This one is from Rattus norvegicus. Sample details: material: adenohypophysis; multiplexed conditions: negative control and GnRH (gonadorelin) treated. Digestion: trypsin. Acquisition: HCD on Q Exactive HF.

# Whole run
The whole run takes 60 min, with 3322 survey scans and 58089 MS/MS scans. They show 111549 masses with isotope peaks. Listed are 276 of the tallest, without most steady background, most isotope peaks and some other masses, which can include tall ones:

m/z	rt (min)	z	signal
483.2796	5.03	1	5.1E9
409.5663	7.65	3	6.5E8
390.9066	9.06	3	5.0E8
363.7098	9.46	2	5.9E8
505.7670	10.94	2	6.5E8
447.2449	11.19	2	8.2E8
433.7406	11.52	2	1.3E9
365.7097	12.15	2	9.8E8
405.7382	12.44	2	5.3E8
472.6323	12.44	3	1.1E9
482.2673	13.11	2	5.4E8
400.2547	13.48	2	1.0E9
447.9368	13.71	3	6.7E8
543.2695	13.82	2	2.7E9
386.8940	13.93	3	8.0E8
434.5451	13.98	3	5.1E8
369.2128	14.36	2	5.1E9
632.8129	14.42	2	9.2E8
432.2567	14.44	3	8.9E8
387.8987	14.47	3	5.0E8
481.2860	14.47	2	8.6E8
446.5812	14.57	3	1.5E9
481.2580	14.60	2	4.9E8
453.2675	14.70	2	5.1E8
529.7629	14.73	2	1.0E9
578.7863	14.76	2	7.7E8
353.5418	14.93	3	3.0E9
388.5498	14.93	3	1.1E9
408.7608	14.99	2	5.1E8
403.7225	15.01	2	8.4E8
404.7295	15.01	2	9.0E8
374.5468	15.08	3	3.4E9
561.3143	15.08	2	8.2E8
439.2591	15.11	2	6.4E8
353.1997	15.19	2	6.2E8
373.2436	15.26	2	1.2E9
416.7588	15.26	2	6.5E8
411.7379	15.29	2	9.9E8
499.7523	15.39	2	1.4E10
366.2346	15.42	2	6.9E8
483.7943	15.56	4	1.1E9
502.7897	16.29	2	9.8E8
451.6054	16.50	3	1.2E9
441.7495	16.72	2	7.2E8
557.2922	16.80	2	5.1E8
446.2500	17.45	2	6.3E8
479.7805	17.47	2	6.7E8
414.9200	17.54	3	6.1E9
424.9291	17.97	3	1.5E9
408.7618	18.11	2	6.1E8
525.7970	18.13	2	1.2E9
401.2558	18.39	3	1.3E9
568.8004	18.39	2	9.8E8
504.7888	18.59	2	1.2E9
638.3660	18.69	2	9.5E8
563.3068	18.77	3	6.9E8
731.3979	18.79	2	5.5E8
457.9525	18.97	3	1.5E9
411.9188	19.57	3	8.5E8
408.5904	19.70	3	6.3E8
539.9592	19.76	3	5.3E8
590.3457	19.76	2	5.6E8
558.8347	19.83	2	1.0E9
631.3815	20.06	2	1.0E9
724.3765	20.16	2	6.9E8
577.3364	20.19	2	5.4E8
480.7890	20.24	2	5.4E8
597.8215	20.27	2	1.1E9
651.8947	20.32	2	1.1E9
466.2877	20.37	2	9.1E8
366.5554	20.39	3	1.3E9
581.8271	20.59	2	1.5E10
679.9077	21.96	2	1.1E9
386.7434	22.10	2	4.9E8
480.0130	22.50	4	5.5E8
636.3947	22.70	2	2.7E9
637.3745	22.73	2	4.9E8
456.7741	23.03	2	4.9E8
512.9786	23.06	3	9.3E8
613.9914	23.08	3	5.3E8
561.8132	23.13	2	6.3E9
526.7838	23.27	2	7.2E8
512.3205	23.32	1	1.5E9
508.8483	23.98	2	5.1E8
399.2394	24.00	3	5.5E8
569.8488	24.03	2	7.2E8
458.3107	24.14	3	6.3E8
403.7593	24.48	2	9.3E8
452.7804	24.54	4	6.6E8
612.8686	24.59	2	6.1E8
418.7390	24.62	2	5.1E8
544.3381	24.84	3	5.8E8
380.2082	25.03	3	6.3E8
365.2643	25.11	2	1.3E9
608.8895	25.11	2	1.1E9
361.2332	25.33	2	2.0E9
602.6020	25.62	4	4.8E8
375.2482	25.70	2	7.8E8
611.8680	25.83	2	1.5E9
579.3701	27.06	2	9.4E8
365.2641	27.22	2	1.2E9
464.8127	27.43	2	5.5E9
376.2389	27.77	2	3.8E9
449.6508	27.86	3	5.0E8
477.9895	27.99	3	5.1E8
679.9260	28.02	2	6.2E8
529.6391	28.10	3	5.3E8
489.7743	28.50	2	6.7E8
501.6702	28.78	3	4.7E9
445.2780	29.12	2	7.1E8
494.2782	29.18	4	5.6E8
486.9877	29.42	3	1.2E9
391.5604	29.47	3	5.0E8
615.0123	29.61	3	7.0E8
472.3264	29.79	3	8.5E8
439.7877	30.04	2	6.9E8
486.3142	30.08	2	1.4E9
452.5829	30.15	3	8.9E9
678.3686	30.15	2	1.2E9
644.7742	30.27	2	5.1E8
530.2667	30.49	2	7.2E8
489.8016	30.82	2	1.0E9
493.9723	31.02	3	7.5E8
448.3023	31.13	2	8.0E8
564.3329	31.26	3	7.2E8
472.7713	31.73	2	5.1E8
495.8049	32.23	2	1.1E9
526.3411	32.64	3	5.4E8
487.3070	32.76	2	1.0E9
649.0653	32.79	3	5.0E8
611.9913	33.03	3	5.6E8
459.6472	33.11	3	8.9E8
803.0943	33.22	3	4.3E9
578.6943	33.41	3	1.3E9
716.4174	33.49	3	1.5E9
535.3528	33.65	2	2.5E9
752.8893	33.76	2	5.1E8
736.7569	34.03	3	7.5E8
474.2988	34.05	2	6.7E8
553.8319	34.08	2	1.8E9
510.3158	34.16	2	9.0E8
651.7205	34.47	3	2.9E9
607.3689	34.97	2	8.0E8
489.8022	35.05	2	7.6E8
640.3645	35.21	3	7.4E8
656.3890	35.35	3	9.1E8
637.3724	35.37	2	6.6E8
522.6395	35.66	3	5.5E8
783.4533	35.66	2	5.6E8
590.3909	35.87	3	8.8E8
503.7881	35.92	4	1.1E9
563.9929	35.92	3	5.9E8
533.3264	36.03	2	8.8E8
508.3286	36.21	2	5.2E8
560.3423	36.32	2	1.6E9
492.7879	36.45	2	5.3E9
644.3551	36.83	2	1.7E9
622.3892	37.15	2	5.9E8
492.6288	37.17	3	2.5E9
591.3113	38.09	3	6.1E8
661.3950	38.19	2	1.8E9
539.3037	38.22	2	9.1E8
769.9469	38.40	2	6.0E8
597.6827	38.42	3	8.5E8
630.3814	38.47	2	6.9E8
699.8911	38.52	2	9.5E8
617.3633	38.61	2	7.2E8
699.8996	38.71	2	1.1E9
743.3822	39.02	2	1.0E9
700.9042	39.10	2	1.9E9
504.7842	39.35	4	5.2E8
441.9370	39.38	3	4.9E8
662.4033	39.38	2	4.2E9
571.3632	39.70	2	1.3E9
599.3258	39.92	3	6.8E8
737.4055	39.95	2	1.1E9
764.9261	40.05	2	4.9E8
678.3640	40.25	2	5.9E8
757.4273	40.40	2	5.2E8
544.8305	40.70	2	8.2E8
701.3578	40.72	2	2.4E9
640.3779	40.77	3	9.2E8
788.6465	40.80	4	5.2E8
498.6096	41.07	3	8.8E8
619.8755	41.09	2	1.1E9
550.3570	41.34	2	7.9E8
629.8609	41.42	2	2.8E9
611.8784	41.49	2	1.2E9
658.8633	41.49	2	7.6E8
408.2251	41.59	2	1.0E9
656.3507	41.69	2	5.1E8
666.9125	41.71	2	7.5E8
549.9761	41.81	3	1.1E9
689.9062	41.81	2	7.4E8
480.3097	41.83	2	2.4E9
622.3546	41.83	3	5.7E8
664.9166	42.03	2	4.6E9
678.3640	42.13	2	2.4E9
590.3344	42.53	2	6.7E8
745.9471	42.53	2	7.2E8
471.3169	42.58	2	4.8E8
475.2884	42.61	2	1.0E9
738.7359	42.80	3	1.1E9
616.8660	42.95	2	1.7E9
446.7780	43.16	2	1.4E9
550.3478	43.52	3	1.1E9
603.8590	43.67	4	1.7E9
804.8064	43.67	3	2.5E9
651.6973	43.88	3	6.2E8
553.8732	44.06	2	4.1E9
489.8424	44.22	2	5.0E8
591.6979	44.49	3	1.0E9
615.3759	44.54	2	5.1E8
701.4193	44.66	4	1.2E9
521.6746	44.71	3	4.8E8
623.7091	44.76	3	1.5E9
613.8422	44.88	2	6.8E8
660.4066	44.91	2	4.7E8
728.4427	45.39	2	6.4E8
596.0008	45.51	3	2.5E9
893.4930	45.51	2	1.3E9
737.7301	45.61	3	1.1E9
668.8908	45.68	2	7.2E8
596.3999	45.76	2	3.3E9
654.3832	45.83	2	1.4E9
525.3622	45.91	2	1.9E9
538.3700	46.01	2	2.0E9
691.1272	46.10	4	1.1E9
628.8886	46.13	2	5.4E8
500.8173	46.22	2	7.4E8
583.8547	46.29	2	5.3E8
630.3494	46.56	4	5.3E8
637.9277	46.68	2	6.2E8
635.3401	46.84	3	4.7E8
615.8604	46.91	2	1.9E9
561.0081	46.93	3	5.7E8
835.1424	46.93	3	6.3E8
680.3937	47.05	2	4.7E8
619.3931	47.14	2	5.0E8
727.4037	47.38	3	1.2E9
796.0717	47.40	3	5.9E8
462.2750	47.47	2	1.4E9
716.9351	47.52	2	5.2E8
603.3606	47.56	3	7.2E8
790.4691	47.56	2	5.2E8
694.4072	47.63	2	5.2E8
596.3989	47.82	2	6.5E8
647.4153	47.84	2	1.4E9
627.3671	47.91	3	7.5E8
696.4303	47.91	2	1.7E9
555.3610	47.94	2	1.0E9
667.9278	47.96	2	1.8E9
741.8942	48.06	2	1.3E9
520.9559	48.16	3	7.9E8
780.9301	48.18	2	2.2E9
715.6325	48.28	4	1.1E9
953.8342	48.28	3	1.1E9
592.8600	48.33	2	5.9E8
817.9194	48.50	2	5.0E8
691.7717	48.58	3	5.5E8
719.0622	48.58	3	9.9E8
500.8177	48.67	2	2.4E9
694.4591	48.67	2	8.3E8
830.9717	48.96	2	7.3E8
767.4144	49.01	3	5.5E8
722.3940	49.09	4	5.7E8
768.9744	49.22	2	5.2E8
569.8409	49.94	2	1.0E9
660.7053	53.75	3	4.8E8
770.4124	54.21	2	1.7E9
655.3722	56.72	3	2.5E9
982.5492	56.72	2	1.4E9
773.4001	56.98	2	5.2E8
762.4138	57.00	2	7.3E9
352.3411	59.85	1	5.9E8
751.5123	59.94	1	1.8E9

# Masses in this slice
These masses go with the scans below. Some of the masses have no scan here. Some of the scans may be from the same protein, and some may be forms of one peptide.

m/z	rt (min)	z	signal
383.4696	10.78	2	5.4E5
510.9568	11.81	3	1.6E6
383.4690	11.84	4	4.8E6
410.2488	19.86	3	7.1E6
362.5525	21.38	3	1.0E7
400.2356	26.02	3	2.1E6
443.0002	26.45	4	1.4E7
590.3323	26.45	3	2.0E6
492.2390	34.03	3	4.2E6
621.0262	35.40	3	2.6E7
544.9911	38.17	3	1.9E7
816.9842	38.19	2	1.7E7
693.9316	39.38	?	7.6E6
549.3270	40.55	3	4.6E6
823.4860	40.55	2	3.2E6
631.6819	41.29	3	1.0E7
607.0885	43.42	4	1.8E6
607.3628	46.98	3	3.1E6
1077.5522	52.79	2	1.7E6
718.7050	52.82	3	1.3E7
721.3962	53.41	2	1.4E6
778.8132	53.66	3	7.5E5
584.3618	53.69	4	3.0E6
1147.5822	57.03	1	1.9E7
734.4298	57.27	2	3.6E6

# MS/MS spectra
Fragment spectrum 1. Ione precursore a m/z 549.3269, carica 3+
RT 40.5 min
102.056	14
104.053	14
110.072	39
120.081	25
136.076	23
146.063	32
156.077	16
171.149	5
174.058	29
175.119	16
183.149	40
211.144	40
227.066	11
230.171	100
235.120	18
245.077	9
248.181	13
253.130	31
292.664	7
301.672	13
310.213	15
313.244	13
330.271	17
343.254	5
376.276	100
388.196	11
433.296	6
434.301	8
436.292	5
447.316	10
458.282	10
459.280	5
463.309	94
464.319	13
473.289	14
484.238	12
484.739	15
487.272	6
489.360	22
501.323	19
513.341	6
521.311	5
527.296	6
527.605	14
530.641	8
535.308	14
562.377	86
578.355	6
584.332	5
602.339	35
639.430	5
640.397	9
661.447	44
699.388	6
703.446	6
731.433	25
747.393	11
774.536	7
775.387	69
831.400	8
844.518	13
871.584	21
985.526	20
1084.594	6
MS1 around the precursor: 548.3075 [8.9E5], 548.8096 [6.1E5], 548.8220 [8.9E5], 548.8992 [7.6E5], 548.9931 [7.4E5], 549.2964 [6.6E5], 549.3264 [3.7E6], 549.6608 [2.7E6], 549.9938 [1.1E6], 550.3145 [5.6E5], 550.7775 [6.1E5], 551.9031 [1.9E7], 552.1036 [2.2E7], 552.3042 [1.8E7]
ID: [Acetyl]-MEDK[TMT6plex]PLVVSK[TMT6plex] (very high, 99%)
Protein: RCG42703, isoform CRA_a (Psmg3, A6K1T8)
Annotation:
ion	m/z
y1	376.28
y2	463.31
y3	562.38
y4	661.45
y5	774.54
y6	871.58
y6 2+	436.29
b1	174.06
b4	775.39
b4 2+	388.20
b6	985.53
b7	1084.59
a1	146.06
a4	747.39
internal-PL-CO	183.15
internal-PL	211.14
internal-ED-H2O	227.07
internal-ED	245.08
internal-PLV	310.21
internal-EDK[TMT6plex]	602.34
internal-EDK[TMT6plex]P	699.39
Imm-E	102.06
Imm-M	104.05
cleaved tag	230.17

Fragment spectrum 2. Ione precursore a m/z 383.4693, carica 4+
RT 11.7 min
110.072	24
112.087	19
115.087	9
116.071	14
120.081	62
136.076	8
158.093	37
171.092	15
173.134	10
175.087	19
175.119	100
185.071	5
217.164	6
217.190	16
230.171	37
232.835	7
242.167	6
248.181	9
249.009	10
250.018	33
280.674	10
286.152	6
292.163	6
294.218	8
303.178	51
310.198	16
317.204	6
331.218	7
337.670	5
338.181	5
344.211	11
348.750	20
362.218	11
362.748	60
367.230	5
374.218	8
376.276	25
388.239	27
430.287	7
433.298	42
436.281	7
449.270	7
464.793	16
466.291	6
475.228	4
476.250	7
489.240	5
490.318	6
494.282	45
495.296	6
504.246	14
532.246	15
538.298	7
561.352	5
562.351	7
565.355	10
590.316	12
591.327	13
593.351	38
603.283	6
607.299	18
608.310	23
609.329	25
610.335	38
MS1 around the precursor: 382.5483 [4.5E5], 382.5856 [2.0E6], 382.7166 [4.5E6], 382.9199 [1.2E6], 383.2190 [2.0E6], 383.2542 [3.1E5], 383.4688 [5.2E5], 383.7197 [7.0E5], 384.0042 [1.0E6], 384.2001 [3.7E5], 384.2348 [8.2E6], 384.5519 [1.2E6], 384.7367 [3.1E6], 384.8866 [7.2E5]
ID: [TMT6plex]-K[TMT6plex]HFGAGGN[Deamidated]QR (very high, 98%)
Protein: Vacuolar protein sorting-associated protein 35 (Vps35, A0A8I6AI89)
Annotation:
ion	m/z
y1	175.12
y2	303.18
y4	475.23
y5	532.25
y6	603.28
b1 2+	294.22
b2 2+	362.75
b2 3+	242.17
b3 2+	436.28
b4 2+	464.79
b4 3+	310.20
y1-NH3	158.09
y2-NH3	286.15
Imm-H	110.07
Imm-R-NH3	112.09
Imm-F	120.08
cleaved tag	230.17

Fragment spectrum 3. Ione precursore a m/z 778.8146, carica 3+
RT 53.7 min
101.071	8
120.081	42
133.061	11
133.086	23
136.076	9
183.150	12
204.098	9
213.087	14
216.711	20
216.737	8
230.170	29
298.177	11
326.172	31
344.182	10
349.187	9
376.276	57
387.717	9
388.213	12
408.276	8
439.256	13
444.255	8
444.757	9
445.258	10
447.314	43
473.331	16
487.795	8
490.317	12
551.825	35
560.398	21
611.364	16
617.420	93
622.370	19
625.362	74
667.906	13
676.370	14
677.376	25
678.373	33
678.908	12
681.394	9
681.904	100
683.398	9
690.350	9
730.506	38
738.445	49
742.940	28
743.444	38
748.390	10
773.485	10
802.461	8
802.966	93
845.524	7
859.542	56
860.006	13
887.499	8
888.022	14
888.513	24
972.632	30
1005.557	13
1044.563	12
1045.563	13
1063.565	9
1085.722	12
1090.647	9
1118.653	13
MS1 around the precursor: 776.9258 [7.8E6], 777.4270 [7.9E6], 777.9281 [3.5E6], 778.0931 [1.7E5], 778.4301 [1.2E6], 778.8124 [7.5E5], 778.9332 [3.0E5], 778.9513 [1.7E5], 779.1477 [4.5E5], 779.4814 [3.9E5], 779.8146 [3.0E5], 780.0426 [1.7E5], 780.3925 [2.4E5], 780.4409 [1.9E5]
ID: [TMT6plex]-K[TMT6plex]NIC[Carbamidomethyl]QFLIEIGLAK[TMT6plex] (very high, 99%)
Protein: a variant or close relative of RCG33041, isoform CRA_a (Eif1, A6HJ23)
Annotation:
ion	m/z
y1	376.28
y2	447.31
y3	560.40
y4	617.42
y5	730.51
y6	859.54
y7	972.63
y8	1085.72
b4 2+	487.80
b5 2+	551.83
b6 2+	625.36
b7 2+	681.90
b8 2+	738.45
b9 2+	802.97
b11 2+	888.02
Imm-Q	101.07
Imm-F	120.08
cleaved tag	230.17

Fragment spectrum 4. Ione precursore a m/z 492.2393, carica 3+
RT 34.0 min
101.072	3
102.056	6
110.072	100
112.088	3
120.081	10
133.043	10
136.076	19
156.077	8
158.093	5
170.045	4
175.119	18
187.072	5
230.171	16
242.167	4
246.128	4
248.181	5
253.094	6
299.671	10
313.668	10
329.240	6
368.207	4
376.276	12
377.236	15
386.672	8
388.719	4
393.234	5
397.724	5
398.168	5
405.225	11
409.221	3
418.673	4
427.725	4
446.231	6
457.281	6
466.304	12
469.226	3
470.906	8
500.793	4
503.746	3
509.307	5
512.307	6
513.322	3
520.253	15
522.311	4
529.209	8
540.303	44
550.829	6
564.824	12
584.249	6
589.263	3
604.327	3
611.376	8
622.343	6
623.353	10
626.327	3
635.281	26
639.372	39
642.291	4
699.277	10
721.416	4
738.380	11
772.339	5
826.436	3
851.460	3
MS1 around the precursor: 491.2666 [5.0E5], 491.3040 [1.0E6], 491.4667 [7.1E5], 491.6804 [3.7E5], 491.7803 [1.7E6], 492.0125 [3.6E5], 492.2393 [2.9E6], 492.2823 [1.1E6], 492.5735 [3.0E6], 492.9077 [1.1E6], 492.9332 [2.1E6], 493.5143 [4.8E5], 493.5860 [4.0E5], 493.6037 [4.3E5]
ID: [TMT6plex]-FYVHN[Deamidated]DM[Oxidation]FR (very high, 99%)
Protein: G3BP stress granule assembly factor 2 (G3bp2, A0ABK0L449)
Annotation:
ion	m/z
y1	175.12
y3	469.23
y4	584.25
y5	699.28
y6 2+	418.67
b1	377.24
b2	540.30
b3	639.37
b4 2+	388.72
b5 2+	446.23
b6 2+	503.75
y1-NH3	158.09
y3-CH4SO	405.23
y4-CH4SO	520.25
y5-CH4SO	635.28
y6-CH4SO	772.34
y6-CH4SO 2+	386.67
b8-NH3 2+	642.29
a2	512.31
a3	611.38
p-CH4SO 3+	470.91
internal-HN[Deamidated]	253.09
Imm-H	110.07
Imm-R-NH3	112.09
Imm-F	120.08
Imm-Y	136.08
cleaved tag	230.17

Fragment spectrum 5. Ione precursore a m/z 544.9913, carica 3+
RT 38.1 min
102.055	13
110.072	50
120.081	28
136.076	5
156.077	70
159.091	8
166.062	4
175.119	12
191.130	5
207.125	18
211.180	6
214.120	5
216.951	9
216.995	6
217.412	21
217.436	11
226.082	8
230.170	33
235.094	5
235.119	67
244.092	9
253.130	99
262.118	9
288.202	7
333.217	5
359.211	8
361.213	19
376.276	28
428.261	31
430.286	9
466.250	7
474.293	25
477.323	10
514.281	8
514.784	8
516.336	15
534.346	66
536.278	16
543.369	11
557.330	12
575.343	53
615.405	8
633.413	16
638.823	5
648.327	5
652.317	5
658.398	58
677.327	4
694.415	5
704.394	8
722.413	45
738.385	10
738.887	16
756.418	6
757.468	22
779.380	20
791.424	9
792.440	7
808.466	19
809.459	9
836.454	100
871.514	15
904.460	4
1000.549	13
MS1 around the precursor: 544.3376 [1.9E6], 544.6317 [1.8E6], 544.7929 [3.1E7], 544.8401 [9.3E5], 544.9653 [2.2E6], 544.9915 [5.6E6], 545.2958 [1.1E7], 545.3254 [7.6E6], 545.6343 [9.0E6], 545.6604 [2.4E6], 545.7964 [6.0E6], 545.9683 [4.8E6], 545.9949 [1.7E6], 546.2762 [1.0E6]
ID: [TMT6plex]-TVLDVNEVGTK[TMT6plex] (very high, 99%)
Protein: Serpin family A member 4 (Serpina4, A0ABK0LIE8)
Annotation:
ion	m/z
y1	376.28
y2	477.32
y3	534.35
y4	633.41
b2	430.29
b3	543.37
b4	658.40
b5	757.47
b6	871.51
b7	1000.55
y3-H2O	516.34
y4-H2O	615.41
Imm-E	102.06
cleaved tag	230.17

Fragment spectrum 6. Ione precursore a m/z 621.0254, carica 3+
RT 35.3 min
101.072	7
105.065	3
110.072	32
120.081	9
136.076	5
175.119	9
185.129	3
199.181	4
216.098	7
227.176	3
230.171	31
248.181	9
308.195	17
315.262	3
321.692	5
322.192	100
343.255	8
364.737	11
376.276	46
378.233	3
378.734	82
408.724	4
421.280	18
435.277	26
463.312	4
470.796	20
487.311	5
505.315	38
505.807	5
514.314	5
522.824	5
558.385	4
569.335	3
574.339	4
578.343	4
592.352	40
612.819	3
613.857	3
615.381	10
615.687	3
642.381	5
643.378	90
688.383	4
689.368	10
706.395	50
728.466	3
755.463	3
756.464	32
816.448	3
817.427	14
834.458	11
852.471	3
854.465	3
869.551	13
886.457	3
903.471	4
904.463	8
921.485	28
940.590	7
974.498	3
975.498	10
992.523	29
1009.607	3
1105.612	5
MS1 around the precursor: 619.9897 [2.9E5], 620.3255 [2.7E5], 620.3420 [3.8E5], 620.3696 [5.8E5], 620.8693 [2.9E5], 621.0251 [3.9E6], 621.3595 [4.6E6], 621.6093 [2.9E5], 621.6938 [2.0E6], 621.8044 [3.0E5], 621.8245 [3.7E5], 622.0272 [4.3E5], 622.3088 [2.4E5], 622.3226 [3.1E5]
ID: [TMT6plex]-LYHLIASQNSEK[TMT6plex] (very high, 99%)
Protein: Serpin family A member 4 (Serpina4, A0ABK0LIE8)
Annotation:
ion	m/z
y1	376.28
y2	505.32
y3	592.35
y4	706.40
y5	834.46
y6	921.49
y7	992.52
y8	1105.61
b1	343.26
b3	643.38
b3 2+	322.19
b4	756.46
b4 2+	378.73
b5	869.55
b5 2+	435.28
b6	940.59
b6 2+	470.80
b7 2+	514.31
b8 2+	578.34
y2-H2O	487.31
y3-H2O	574.34
y4-H2O	688.38
y4-NH3	689.37
y5-H2O	816.45
y5-NH3	817.43
y5-H2O 2+	408.72
y6-H2O	903.47
y6-NH3	904.46
y7-NH3	975.50
b7-H2O	1009.61
b8-H2O 2+	569.34
a1	315.26
a3	615.38
a4	728.47
internal-IA	185.13
internal-LI-CO	199.18
internal-SQ	216.10
internal-LI	227.18
Imm-Q	101.07
Imm-H	110.07
Imm-Y	136.08
cleaved tag	230.17

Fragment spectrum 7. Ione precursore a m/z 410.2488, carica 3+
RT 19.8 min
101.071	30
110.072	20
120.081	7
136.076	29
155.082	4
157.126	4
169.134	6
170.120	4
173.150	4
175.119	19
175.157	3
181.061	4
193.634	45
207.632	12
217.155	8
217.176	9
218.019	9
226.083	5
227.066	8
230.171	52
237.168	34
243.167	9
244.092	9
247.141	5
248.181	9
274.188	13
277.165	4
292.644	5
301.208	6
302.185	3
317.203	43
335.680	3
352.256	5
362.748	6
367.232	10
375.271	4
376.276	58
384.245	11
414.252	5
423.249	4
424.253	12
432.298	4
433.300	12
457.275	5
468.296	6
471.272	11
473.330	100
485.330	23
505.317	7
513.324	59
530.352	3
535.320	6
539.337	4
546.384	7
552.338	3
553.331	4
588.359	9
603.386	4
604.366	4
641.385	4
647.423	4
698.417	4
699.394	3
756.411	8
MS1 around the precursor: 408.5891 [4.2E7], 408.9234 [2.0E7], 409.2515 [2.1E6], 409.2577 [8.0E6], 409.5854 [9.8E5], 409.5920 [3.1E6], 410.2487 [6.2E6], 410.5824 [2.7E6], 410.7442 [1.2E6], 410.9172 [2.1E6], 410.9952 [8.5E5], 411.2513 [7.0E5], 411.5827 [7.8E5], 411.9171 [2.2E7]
ID: [TMT6plex]-GVSPADPK[TMT6plex] (moderate, 80%)
Protein: LRRG00136 (rCG_65931, F7FEH3), if the peptide is right
Annotation:
ion	m/z
y1	376.28
y2	473.33
y2 2+	237.17
y3	588.36
b5	641.39
b6	756.41
b4-H2O	552.34
cleaved tag	230.17

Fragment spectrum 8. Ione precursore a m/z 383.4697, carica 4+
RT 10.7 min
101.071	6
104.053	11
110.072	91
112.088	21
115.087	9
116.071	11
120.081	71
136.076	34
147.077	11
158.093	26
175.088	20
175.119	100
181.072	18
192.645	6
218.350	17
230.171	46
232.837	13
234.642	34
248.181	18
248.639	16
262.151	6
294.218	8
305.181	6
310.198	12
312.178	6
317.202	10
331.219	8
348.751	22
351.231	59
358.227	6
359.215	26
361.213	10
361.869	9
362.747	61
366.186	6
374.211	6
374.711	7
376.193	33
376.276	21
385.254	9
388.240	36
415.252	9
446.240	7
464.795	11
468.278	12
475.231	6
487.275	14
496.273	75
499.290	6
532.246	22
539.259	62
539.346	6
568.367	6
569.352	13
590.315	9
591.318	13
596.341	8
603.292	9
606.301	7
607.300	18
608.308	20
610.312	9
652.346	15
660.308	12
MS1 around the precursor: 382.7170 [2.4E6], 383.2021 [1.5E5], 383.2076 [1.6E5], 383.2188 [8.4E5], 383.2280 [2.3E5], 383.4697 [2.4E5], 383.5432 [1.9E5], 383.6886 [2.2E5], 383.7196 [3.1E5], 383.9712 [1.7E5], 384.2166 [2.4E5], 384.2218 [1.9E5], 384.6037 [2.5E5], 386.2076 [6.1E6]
Same precursor as scan 2. A modification may sit on another residue here, which would move the fragments between the two sites. The peaks in common include scan 2's b1 2+, b2 2+, b4 2+, b4 3+, y1, y4, y5 and y6.
ID: [TMT6plex]-K[TMT6plex]HFGAGGNQ[Deamidated]R (moderate, 75%); alternatively [TMT6plex]-K[TMT6plex]HFGAGGN[Deamidated]QR (very low, 20%)
The site of the modification is ambiguous.
Protein: Vacuolar protein sorting-associated protein 35 (Vps35, A0A8I6AI89)
Annotation (best match):
ion	m/z
y1	175.12
y4	475.23
y5	532.25
y6	603.29
y7	660.31
b1 2+	294.22
b2 2+	362.75
b4 2+	464.80
b4 3+	310.20
y1-NH3	158.09
Imm-H	110.07
Imm-R-NH3	112.09
Imm-F	120.08
cleaved tag	230.17

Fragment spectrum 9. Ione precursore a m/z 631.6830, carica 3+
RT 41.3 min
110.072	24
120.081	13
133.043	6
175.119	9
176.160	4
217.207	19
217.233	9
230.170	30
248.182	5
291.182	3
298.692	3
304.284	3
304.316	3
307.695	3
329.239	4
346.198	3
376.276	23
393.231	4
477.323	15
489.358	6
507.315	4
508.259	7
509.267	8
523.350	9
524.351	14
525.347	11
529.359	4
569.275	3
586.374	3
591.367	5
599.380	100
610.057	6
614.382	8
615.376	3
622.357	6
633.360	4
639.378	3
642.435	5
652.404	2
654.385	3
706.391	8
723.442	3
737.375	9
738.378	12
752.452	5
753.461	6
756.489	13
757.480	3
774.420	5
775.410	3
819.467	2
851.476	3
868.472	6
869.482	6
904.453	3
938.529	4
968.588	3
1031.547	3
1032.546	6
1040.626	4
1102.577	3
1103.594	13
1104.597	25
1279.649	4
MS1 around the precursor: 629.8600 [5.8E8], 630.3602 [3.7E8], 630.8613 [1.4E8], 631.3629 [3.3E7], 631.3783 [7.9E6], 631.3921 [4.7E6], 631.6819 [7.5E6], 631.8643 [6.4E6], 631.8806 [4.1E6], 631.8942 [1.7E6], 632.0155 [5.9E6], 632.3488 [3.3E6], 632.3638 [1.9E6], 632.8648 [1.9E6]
ID: [TMT6plex]-VLSLNFSEC[Carbamidomethyl]HTK[TMT6plex] (very high, 99%)
Protein: G3BP stress granule assembly factor 2 (G3bp2, A0ABK0L449)
Annotation:
ion	m/z
y1	376.28
y2	477.32
y3	614.38
y3 2+	307.70
y4	774.42
y7 2+	569.28
b1	329.24
b3	529.36
b4	642.44
b5	756.49
b9	1279.65
y3-H2O 2+	298.69
b8-NH3	1102.58
Imm-H	110.07
Imm-F	120.08
Imm-C(cam)	133.04
cleaved tag	230.17

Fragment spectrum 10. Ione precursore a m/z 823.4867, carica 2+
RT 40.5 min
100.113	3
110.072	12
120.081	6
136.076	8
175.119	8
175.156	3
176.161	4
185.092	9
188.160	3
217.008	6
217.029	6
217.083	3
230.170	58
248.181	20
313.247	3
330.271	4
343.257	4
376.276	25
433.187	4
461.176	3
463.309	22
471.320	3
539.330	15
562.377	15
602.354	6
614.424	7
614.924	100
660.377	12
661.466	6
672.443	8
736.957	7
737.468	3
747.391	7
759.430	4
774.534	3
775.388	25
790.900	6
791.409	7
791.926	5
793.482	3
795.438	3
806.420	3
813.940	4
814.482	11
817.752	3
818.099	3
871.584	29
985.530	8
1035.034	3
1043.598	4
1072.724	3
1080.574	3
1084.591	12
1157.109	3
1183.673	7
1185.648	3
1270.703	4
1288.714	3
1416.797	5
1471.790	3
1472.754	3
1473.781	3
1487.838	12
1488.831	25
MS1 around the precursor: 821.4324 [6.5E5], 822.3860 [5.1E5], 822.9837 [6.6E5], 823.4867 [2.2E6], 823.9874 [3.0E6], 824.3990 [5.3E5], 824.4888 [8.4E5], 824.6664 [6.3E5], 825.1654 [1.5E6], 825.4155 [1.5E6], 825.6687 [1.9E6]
The same neutral mass as scan 1, at another charge and at about the same time. The peaks in common include that scan's b4, b6, b7, y1, y2, y3, y5 and y6.
ID: [Acetyl]-MEDK[TMT6plex]PLVVSK[TMT6plex] (very high, 99%)
Protein: RCG42703, isoform CRA_a (Psmg3, A6K1T8)
Annotation:
ion	m/z
y1	376.28
y2	463.31
y3	562.38
y5	774.53
y6	871.58
y7 2+	614.92
y8 2+	672.44
y9 2+	736.96
b4	775.39
b6	985.53
b7	1084.59
b8	1183.67
b9	1270.70
a4	747.39
p-H2O 2+	814.48
cleaved tag	230.17

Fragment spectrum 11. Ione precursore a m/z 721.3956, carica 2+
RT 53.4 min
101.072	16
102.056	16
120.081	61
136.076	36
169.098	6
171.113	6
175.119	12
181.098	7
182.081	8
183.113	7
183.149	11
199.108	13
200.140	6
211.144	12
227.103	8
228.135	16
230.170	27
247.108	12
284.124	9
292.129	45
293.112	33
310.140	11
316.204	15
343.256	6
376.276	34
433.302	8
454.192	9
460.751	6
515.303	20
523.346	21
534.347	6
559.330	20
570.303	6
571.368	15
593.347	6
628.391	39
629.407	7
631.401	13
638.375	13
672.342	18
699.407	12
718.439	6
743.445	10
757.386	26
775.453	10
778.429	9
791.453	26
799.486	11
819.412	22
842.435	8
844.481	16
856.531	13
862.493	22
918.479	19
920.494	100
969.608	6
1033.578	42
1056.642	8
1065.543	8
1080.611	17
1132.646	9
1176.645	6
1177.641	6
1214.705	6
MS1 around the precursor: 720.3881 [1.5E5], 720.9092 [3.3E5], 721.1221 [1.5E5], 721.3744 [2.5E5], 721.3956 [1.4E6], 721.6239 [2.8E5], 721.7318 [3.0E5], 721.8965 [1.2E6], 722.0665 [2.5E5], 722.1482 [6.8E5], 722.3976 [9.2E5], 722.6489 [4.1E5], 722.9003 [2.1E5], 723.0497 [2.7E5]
ID: [TMT6plex]-VADLYELVQY (very high, 99%)
Protein: Vacuolar protein sorting-associated protein 35 (Vps35, A0A8I6AI89)
Annotation:
ion	m/z
y1	182.08
y2	310.14
b3	515.30
b4	628.39
b5	791.45
b6	920.49
b7	1033.58
b8	1132.65
y2-H2O	292.13
y2-NH3	293.11
Imm-Q	101.07
Imm-E	102.06
Imm-Y	136.08
cleaved tag	230.17

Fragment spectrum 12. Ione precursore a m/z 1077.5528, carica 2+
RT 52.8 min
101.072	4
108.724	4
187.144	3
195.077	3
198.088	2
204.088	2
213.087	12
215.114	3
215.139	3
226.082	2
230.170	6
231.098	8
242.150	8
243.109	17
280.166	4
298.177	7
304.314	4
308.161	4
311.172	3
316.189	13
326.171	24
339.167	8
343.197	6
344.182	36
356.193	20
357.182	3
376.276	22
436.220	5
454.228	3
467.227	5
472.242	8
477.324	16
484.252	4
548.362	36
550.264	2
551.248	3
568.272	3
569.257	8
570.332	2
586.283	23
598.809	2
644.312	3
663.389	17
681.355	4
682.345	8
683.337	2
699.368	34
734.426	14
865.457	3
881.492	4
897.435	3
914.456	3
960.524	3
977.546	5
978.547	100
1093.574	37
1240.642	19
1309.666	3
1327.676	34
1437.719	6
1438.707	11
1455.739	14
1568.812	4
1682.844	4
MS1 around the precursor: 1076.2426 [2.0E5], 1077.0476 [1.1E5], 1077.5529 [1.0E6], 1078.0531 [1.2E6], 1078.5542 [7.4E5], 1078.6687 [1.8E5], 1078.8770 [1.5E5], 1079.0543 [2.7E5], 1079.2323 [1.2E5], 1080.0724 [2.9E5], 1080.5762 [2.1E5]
ID: [Acetyl]-STIQNLQSFDPFADATK[TMT6plex] (very high, 99%)
Protein: a variant or close relative of RCG33041, isoform CRA_a (Eif1, A6HJ23)
Annotation:
ion	m/z
y1	376.28
y2	477.32
y3	548.36
y4	663.39
y5	734.43
y6	881.49
y7	978.55
y8	1093.57
y9	1240.64
y10	1327.68
y11	1455.74
y12	1568.81
b2	231.10
b3	344.18
b4	472.24
b5	586.28
b6	699.37
b8	914.46
y10-H2O	1309.67
y11-H2O	1437.72
y11-NH3	1438.71
b2-H2O	213.09
b3-H2O	326.17
b4-H2O	454.23
b5-H2O	568.27
b5-NH3	569.26
b6-H2O	681.36
b6-NH3	682.35
b8-NH3	897.44
a3	316.19
internal-TI-CO	187.14
internal-QN-CO	215.11
internal-TI	215.14
internal-IQ	242.15
internal-QN	243.11
internal-TIQ	343.20
internal-IQN	356.19
internal-QNLQ	484.25
Imm-Q	101.07
cleaved tag	230.17

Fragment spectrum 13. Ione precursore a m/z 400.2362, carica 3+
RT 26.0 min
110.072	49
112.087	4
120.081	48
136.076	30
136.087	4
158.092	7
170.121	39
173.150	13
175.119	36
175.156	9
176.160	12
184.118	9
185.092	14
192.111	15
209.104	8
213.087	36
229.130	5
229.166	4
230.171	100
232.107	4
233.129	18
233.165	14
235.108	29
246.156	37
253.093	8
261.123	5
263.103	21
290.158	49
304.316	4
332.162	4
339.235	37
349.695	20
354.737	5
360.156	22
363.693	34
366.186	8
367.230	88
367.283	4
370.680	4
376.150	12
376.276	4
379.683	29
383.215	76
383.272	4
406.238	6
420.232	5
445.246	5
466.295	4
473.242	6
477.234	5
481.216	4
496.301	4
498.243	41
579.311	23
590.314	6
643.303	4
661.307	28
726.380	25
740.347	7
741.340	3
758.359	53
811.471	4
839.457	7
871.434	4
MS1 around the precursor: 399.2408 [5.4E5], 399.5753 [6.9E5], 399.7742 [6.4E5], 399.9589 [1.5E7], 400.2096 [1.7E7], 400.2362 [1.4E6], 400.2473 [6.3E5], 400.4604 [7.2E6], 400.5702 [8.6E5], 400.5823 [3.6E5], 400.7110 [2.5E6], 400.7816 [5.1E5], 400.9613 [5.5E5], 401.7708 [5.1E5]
ID: [TMT6plex]-C[Carbamidomethyl]SLLLHAR (very high, 98%)
Protein: Zinc finger protein 687 (Zfp687, D3ZT56)
Annotation:
ion	m/z
y1	175.12
y2	246.16
y3	383.22
y3 2+	192.11
y4	496.30
b2	477.23
b3	590.31
y1-NH3	158.09
y2-NH3	229.13
y3-NH3	366.19
Imm-H	110.07
Imm-R-NH3	112.09
cleaved tag	230.17
Probably mixed in: [TMT6plex]-HPDFLPYDHAR [z=4] - y4 498.24, b3 579.31, y5 661.31, b4 726.38, y6 758.36, b5 839.46

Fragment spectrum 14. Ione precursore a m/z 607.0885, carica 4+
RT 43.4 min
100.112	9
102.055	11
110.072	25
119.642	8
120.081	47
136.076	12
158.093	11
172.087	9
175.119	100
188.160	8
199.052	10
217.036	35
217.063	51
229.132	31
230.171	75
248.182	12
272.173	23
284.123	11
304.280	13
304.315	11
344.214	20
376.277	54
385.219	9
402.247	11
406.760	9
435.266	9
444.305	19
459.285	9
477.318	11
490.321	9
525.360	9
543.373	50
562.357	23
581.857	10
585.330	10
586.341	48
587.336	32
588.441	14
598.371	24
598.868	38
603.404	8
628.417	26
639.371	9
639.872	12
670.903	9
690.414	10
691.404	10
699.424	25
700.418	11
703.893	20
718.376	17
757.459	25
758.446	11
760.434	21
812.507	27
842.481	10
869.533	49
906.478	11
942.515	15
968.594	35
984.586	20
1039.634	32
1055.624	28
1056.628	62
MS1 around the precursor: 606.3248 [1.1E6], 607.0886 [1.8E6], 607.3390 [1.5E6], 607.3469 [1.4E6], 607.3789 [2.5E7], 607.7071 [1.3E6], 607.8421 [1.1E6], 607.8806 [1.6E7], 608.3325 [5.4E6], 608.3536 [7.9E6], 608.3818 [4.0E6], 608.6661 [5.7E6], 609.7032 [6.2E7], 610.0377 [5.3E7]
ID: [TMT6plex]-LTVM[Oxidation]TDLEDK[TMT6plex]NEWK[TMT6plex] (very high, 99%)
Protein: Lman2 protein (Lman2, B0BNG3)
Annotation:
ion	m/z
y1	376.28
y2	562.36
y3	691.40
y5 2+	581.86
y6 2+	639.37
y7 2+	703.89
y8 2+	760.43
b2	444.31
b3	543.37
b4	690.41
b6	906.48
b3-H2O	525.36
Imm-E	102.06
cleaved tag	230.17
y6 2+ iso1	639.87
Probably mixed in: [TMT6plex]-NLELLGVAR [z=2] - y1 175.12, y4 402.25, b3 586.34, y6 628.42, b4 699.42, y7 757.46, b5 812.51, b6 869.53

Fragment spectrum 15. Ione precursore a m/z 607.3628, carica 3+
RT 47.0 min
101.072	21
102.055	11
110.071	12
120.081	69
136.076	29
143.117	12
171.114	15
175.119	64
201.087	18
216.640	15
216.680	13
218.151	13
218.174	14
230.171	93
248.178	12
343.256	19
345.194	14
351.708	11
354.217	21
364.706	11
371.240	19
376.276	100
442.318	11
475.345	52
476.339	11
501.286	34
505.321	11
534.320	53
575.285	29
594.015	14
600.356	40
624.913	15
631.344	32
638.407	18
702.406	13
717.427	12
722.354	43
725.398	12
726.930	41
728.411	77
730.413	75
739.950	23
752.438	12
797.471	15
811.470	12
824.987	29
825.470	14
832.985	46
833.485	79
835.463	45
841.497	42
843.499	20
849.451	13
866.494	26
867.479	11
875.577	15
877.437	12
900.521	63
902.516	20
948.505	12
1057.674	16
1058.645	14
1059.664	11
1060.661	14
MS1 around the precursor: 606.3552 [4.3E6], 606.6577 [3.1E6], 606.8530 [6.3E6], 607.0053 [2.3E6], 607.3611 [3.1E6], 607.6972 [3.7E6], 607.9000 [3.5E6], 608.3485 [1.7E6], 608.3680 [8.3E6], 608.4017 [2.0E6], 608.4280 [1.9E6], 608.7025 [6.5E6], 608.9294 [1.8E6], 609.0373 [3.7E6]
ID: [TMT6plex]-EAAVQLINNYVK[TMT6plex] (very high, 99%)
Protein: Serpin family A member 4 (Serpina4, A0ABK0LIE8)
Annotation:
ion	m/z
y1	376.28
y2	475.35
y3	638.41
y5	866.49
b3	501.29
b4	600.36
b5	728.41
b6	841.50
Imm-Q	101.07
Imm-E	102.06
Imm-Y	136.08
cleaved tag	230.17

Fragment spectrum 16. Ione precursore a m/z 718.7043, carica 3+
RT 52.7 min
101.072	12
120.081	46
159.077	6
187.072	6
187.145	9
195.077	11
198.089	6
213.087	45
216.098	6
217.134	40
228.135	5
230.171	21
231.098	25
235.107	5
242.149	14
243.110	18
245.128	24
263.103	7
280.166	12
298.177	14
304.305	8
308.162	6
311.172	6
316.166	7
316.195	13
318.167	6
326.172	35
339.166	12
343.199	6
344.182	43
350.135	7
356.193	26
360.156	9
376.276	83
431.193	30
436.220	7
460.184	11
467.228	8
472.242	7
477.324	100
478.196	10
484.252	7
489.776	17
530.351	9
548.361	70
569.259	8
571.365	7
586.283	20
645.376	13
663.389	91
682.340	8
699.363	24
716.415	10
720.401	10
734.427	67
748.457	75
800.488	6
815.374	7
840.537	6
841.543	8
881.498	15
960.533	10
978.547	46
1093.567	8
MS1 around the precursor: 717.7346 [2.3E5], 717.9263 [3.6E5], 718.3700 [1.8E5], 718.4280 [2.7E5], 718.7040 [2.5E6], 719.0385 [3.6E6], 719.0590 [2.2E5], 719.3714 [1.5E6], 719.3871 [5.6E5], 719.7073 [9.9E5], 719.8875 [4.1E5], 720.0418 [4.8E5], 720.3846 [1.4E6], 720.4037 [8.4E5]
Same neutral mass as scan 12, in a different charge state and at about the same time. The peaks in common include scan 12's y1, y2, y3, y4, y5, y6, y7 and y8.
ID: [Acetyl]-STIQNLQSFDPFADATK[TMT6plex] (very high, 99%)
Protein: a variant or close relative of RCG33041, isoform CRA_a (Eif1, A6HJ23)
Annotation:
ion	m/z
y1	376.28
y2	477.32
y3	548.36
y4	663.39
y5	734.43
y6	881.50
y7	978.55
y7 2+	489.78
y8	1093.57
b2	231.10
b3	344.18
b4	472.24
b5	586.28
b6	699.36
y3-H2O	530.35
y4-H2O	645.38
y5-H2O	716.42
y7-H2O	960.53
b2-H2O	213.09
b3-H2O	326.17
b5-NH3	569.26
b6-NH3	682.34
internal-AD-CO	159.08
internal-AD	187.07
internal-QS-H2O	198.09
internal-QS	216.10
internal-PF-CO	217.13
internal-NL	228.14
internal-SF	235.11
internal-IQ	242.15
internal-QN	243.11
internal-PF	245.13
internal-FD	263.10
internal-PFA	316.17
internal-TIQ	343.20
internal-SFD	350.14
internal-IQN	356.19
internal-FDP	360.16
internal-DPFA	431.19
internal-QSFD	478.20
internal-QNLQ	484.25
Imm-Q	101.07
Imm-F	120.08
cleaved tag	230.17

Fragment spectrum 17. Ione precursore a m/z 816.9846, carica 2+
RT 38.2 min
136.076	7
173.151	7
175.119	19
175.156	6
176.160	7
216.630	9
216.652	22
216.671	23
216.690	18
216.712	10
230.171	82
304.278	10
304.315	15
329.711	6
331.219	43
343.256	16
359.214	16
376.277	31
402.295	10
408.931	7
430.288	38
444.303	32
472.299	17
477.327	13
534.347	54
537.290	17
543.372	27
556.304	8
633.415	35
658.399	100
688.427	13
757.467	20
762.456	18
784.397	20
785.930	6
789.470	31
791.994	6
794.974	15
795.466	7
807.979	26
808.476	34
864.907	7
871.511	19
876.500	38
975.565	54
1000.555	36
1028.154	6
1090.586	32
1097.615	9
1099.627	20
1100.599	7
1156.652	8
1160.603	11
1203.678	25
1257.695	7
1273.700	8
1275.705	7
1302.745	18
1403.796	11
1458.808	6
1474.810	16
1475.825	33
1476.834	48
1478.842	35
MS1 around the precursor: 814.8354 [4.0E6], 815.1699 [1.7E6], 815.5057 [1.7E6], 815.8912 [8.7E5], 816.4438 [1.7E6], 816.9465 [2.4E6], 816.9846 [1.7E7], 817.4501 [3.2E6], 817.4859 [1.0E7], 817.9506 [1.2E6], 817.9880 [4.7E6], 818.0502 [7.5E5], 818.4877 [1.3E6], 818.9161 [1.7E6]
Same neutral mass as scan 5, at another charge and at about the same time. Recurring here: that scan's b4, b5, b6, b7, y1, y2, y3 and y4.
ID: [TMT6plex]-TVLDVNEVGTK[TMT6plex] (very high, 99%)
Protein: Serpin family A member 4 (Serpina4, A0ABK0LIE8)
Annotation:
ion	m/z
y1	376.28
y2	477.33
y3	534.35
y4	633.42
y5	762.46
y6	876.50
y7	975.57
y8	1090.59
y9	1203.68
y10	1302.75
b1	331.22
b2	430.29
b3	543.37
b4	658.40
b5	757.47
b6	871.51
b7	1000.56
b8	1099.63
b9	1156.65
b10	1257.70
y8-NH3 2+	537.29
a2	402.30
p-H2O 2+	807.98
p-NH3 2+	808.48
cleaved tag	230.17

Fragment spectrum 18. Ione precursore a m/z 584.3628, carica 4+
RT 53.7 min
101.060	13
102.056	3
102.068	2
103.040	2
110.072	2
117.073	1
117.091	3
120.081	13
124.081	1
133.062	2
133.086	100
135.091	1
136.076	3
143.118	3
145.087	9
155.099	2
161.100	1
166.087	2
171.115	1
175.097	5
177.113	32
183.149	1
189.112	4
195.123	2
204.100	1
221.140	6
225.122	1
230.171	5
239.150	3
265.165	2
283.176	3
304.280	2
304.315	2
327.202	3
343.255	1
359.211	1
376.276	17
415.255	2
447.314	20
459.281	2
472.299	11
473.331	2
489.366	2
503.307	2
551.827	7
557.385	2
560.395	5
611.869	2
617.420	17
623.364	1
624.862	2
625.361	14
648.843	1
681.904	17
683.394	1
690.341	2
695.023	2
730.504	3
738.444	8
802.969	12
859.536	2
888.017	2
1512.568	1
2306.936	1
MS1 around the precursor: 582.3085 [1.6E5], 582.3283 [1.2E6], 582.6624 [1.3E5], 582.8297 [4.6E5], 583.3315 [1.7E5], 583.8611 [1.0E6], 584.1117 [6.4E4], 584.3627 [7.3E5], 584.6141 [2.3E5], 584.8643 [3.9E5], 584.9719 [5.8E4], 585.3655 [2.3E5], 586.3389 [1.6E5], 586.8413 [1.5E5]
The same neutral mass as scan 3, in a different charge state and at about the same time. Recurring here: that scan's b8 2+, b9 2+, b11 2+, y1, y2, y3, y4 and y5.
ID: [TMT6plex]-K[TMT6plex]NIC[Carbamidomethyl]QFLIEIGLAK[TMT6plex] (very high, 99%)
Protein: a variant or close relative of RCG33041, isoform CRA_a (Eif1, A6HJ23)
Annotation:
ion	m/z
y1	376.28
y2	447.31
y3	560.40
y4	617.42
y5	730.50
b5 2+	551.83
b6 2+	625.36
b7 2+	681.90
b8 2+	738.44
b9 2+	802.97
b11 2+	888.02
Imm-E	102.06
Imm-F	120.08
cleaved tag	230.17

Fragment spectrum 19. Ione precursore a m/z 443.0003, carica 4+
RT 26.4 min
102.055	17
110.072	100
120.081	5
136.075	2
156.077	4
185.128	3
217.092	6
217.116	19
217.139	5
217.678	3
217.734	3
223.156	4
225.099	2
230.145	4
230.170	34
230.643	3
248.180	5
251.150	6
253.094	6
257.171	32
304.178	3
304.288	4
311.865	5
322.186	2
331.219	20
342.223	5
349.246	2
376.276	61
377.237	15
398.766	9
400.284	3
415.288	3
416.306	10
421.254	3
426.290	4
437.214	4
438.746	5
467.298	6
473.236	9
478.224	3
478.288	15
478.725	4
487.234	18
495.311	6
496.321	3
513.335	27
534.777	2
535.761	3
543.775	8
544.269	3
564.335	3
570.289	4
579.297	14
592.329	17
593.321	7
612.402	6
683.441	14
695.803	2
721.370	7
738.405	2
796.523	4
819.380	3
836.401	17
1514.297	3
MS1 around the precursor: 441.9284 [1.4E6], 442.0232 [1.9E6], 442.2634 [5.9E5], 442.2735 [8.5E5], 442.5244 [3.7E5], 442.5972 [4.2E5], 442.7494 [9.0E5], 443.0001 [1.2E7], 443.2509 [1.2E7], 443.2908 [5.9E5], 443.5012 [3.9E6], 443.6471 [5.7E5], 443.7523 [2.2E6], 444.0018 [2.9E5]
ID: [TMT6plex]-FTNEDHLAVHK[TMT6plex] (very high, 99%)
Protein: Cyclic AMP-dependent transcription factor ATF-2 (Atf2, Q00969)
Annotation:
ion	m/z
y1	376.28
y2	513.34
y2 2+	257.17
y3	612.40
y4	683.44
y4 2+	342.22
y5	796.52
y5 2+	398.77
y6 2+	467.30
y6 3+	311.87
b1	377.24
b2	478.29
b3	592.33
b4	721.37
b5	836.40
b6 2+	487.23
b7 2+	543.78
b8 2+	579.30
b5-NH3	819.38
b6-H2O 2+	478.22
b6-NH3 2+	478.73
b7-H2O 2+	534.78
b8-H2O 2+	570.29
a1	349.25
a3	564.34
p-NH3 4+	438.75
internal-LA	185.13
internal-HL-CO	223.16
internal-DH-CO	225.10
internal-HL	251.15
internal-DH	253.09
internal-HLA	322.19
internal-HLAV	421.25
internal-DHLA	437.21
Imm-E	102.06
Imm-H	110.07
Imm-F	120.08
cleaved tag	230.17

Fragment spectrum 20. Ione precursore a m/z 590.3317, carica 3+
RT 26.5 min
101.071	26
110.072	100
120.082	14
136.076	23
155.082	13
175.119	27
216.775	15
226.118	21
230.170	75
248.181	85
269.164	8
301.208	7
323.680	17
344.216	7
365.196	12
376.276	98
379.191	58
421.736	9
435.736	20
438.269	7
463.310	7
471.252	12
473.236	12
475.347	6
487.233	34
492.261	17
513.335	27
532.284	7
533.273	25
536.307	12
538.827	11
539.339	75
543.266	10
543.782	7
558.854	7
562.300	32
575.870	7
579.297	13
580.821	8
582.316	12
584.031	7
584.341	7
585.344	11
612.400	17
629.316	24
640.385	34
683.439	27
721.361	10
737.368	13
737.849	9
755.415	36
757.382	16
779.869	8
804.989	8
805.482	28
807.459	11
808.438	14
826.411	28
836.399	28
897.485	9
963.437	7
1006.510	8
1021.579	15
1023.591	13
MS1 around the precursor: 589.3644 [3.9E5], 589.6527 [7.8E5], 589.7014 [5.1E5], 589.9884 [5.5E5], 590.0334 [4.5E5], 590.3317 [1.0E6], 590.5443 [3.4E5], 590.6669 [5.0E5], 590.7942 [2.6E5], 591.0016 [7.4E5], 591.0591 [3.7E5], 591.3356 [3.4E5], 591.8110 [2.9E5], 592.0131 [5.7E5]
Same neutral mass as scan 19, in a different charge state and at about the same time. Recurring here: scan 19's b5, b6 2+, b8 2+, y1, y2, y3 and y4.
ID: [TMT6plex]-FTNEDHLAVHK[TMT6plex] (very high, 99%)
Protein: Cyclic AMP-dependent transcription factor ATF-2 (Atf2, Q00969)
Annotation:
ion	m/z
y1	376.28
y2	513.34
y3	612.40
y4	683.44
b5	836.40
b6 2+	487.23
b8 2+	579.30
y8-NH3 2+	580.82
Imm-H	110.07
Imm-F	120.08
cleaved tag	230.17

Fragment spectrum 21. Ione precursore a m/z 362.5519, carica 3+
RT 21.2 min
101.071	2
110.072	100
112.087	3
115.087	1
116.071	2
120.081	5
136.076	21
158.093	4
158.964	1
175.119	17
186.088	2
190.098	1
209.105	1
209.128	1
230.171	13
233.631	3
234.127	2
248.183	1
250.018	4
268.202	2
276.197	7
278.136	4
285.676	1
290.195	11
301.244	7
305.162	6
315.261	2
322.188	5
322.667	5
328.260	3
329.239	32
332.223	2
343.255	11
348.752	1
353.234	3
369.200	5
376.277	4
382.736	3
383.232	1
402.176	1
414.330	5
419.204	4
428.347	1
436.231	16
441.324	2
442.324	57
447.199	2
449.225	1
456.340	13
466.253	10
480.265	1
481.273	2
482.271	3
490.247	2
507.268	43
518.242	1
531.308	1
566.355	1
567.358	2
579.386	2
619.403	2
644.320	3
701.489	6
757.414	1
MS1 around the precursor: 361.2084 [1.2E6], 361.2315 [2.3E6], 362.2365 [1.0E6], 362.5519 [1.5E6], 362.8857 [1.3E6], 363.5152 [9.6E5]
ID: [TMT6plex]-VLHANFR (very high, 99%)
Protein: Serpin family A member 4 (Serpina4, A0ABK0LIE8)
Annotation:
ion	m/z
y1	175.12
y2	322.19
y3	436.23
y4	507.27
y5 2+	322.67
y6	757.41
b1	329.24
b2	442.32
b3	579.39
b3 2+	290.20
b5 2+	382.74
y1-NH3	158.09
y2-NH3	305.16
y3-NH3	419.20
y4-NH3	490.25
a1	301.24
a2	414.33
internal-AN	186.09
internal-HA	209.11
Imm-H	110.07
Imm-R-NH3	112.09
Imm-F	120.08
cleaved tag	230.17

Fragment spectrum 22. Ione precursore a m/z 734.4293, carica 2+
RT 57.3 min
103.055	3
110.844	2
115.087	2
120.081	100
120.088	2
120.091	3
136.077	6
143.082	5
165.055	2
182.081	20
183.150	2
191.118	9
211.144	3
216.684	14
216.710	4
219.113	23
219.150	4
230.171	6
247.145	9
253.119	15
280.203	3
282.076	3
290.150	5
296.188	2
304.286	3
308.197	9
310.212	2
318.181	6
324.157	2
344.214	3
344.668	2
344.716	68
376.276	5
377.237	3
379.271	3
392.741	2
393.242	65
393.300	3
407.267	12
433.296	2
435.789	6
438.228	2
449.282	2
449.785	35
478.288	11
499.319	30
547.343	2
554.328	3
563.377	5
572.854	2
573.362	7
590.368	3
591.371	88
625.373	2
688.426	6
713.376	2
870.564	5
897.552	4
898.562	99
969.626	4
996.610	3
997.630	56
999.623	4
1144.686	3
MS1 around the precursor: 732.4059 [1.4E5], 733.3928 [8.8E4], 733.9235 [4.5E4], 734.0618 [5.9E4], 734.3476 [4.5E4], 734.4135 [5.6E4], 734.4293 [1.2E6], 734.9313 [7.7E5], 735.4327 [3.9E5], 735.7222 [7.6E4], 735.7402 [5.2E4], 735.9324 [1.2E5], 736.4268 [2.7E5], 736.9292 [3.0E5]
ID: [TMT6plex]-FTLPPLVFAAY (very high, 99%)
Protein: Vacuolar protein sorting-associated protein 35 (Vps35, A0A8I6AI89)
Annotation:
ion	m/z
y1	182.08
y2	253.12
y3	324.16
b1	377.24
b2	478.29
b3	591.37
b4	688.43
b6	898.56
b7	997.63
b3-H2O	573.36
a3	563.38
a6	870.56
internal-AA-CO	115.09
internal-AA	143.08
internal-LP-CO	183.15
internal-FA-CO	191.12
internal-LP	211.14
internal-FA	219.11
internal-VF-CO	219.15
internal-VF	247.15
internal-FAA	290.15
internal-LPP	308.20
internal-PLV	310.21
internal-VFA	318.18
internal-PPLV	407.27
internal-PPLVFA	625.37
Imm-F	120.08
Imm-Y	136.08
cleaved tag	230.17

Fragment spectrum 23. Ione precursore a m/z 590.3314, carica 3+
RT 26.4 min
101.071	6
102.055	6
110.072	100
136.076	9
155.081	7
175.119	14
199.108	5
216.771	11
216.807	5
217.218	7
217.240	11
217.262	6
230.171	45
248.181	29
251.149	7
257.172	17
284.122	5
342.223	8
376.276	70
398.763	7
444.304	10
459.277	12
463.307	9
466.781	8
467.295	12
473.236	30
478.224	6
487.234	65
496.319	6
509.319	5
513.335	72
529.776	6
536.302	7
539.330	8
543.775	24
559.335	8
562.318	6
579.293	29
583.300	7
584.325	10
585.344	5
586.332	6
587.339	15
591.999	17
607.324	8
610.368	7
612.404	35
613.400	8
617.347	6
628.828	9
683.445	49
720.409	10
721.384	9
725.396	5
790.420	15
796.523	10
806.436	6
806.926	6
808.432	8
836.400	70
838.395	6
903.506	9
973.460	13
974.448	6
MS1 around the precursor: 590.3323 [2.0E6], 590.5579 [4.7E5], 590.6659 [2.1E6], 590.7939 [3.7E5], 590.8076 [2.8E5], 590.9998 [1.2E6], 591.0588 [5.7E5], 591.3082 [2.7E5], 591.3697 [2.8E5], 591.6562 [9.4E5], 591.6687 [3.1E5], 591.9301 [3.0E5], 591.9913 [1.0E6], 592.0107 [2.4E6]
The same neutral mass as scan 19, at another charge and at about the same time. Recurring here: that scan's y2, y2 2+, y3, y4, y4 2+, y5, y5 2+ and y6 2+.
ID: [TMT6plex]-FTNEDHLAVHK[TMT6plex] (very high, 99%)
Protein: Cyclic AMP-dependent transcription factor ATF-2 (Atf2, Q00969)
Annotation:
ion	m/z
y1	376.28
y2	513.34
y2 2+	257.17
y3	612.40
y4	683.45
y4 2+	342.22
y5	796.52
y5 2+	398.76
y6 2+	467.30
b5	836.40
b6	973.46
b6 2+	487.23
b7 2+	543.78
b8 2+	579.29
b9 2+	628.83
b6-H2O 2+	478.22
p-H2O 3+	584.33
internal-HL	251.15
Imm-E	102.06
Imm-H	110.07
cleaved tag	230.17

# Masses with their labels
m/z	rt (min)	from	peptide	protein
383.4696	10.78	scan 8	[TMT6plex]-K[TMT6plex]HFGAGGNQ[Deamidated]R (site uncertain)	Vps35
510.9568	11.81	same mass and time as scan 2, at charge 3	[TMT6plex]-K[TMT6plex]HFGAGGN[Deamidated]QR	Vps35
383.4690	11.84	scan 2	[TMT6plex]-K[TMT6plex]HFGAGGN[Deamidated]QR	Vps35
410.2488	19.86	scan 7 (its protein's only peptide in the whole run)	[TMT6plex]-GVSPADPK[TMT6plex] (uncertain)	LRRG00136 (F7FEH3), if the peptide is right (rests on one peptide)
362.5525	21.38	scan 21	[TMT6plex]-VLHANFR	Serpina4
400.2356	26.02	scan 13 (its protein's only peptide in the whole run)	[TMT6plex]-C[Carbamidomethyl]SLLLHAR	Zfp687 (rests on one peptide)
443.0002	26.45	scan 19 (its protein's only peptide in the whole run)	[TMT6plex]-FTNEDHLAVHK[TMT6plex]	Atf2 (rests on one peptide)
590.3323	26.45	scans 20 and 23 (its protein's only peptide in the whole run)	[TMT6plex]-FTNEDHLAVHK[TMT6plex]	Atf2 (rests on one peptide)
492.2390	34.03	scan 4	[TMT6plex]-FYVHN[Deamidated]DM[Oxidation]FR	G3bp2
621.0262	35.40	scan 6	[TMT6plex]-LYHLIASQNSEK[TMT6plex]	Serpina4
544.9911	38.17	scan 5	[TMT6plex]-TVLDVNEVGTK[TMT6plex]	Serpina4
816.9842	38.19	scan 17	[TMT6plex]-TVLDVNEVGTK[TMT6plex]	Serpina4
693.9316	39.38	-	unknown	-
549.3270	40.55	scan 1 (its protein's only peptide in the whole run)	[Acetyl]-MEDK[TMT6plex]PLVVSK[TMT6plex]	Psmg3 (rests on one peptide)
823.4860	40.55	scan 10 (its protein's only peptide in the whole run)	[Acetyl]-MEDK[TMT6plex]PLVVSK[TMT6plex]	Psmg3 (rests on one peptide)
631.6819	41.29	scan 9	[TMT6plex]-VLSLNFSEC[Carbamidomethyl]HTK[TMT6plex]	G3bp2
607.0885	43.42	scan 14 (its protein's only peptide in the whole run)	[TMT6plex]-LTVM[Oxidation]TDLEDK[TMT6plex]NEWK[TMT6plex]	Lman2 (rests on one peptide)
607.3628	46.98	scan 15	[TMT6plex]-EAAVQLINNYVK[TMT6plex]	Serpina4
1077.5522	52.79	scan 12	[Acetyl]-STIQNLQSFDPFADATK[TMT6plex]	a variant or close relative of Eif1
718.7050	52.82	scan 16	[Acetyl]-STIQNLQSFDPFADATK[TMT6plex]	a variant or close relative of Eif1
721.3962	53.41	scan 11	[TMT6plex]-VADLYELVQY	Vps35
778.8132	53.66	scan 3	[TMT6plex]-K[TMT6plex]NIC[Carbamidomethyl]QFLIEIGLAK[TMT6plex]	a variant or close relative of Eif1
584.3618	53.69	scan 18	[TMT6plex]-K[TMT6plex]NIC[Carbamidomethyl]QFLIEIGLAK[TMT6plex]	a variant or close relative of Eif1
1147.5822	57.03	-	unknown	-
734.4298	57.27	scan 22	[TMT6plex]-FTLPPLVFAAY	Vps35

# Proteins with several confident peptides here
- Scans 2, 8, 11 and 22: 3 peptides of Vacuolar protein sorting-associated protein 35 (Vps35, A0A8I6AI89). These scans cover residues 91-100, 515-524 and 527-537 of its 796 residues.
- Scans 3, 12, 16 and 18: 2 peptides of RCG33041, isoform CRA_a (Eif1, A6HJ23) or of its close relatives.
- Scans 4 and 9: 2 peptides of G3BP stress granule assembly factor 2 (G3bp2, A0ABK0L449). These scans cover residues 82-93 and 141-149 of its 499 residues.
- Scans 5, 6, 15, 17 and 21: 4 peptides of Serpin family A member 4 (Serpina4, A0ABK0LIE8). These scans cover residues 89-100, 194-200, 203-214 and 393-403 of its 453 residues.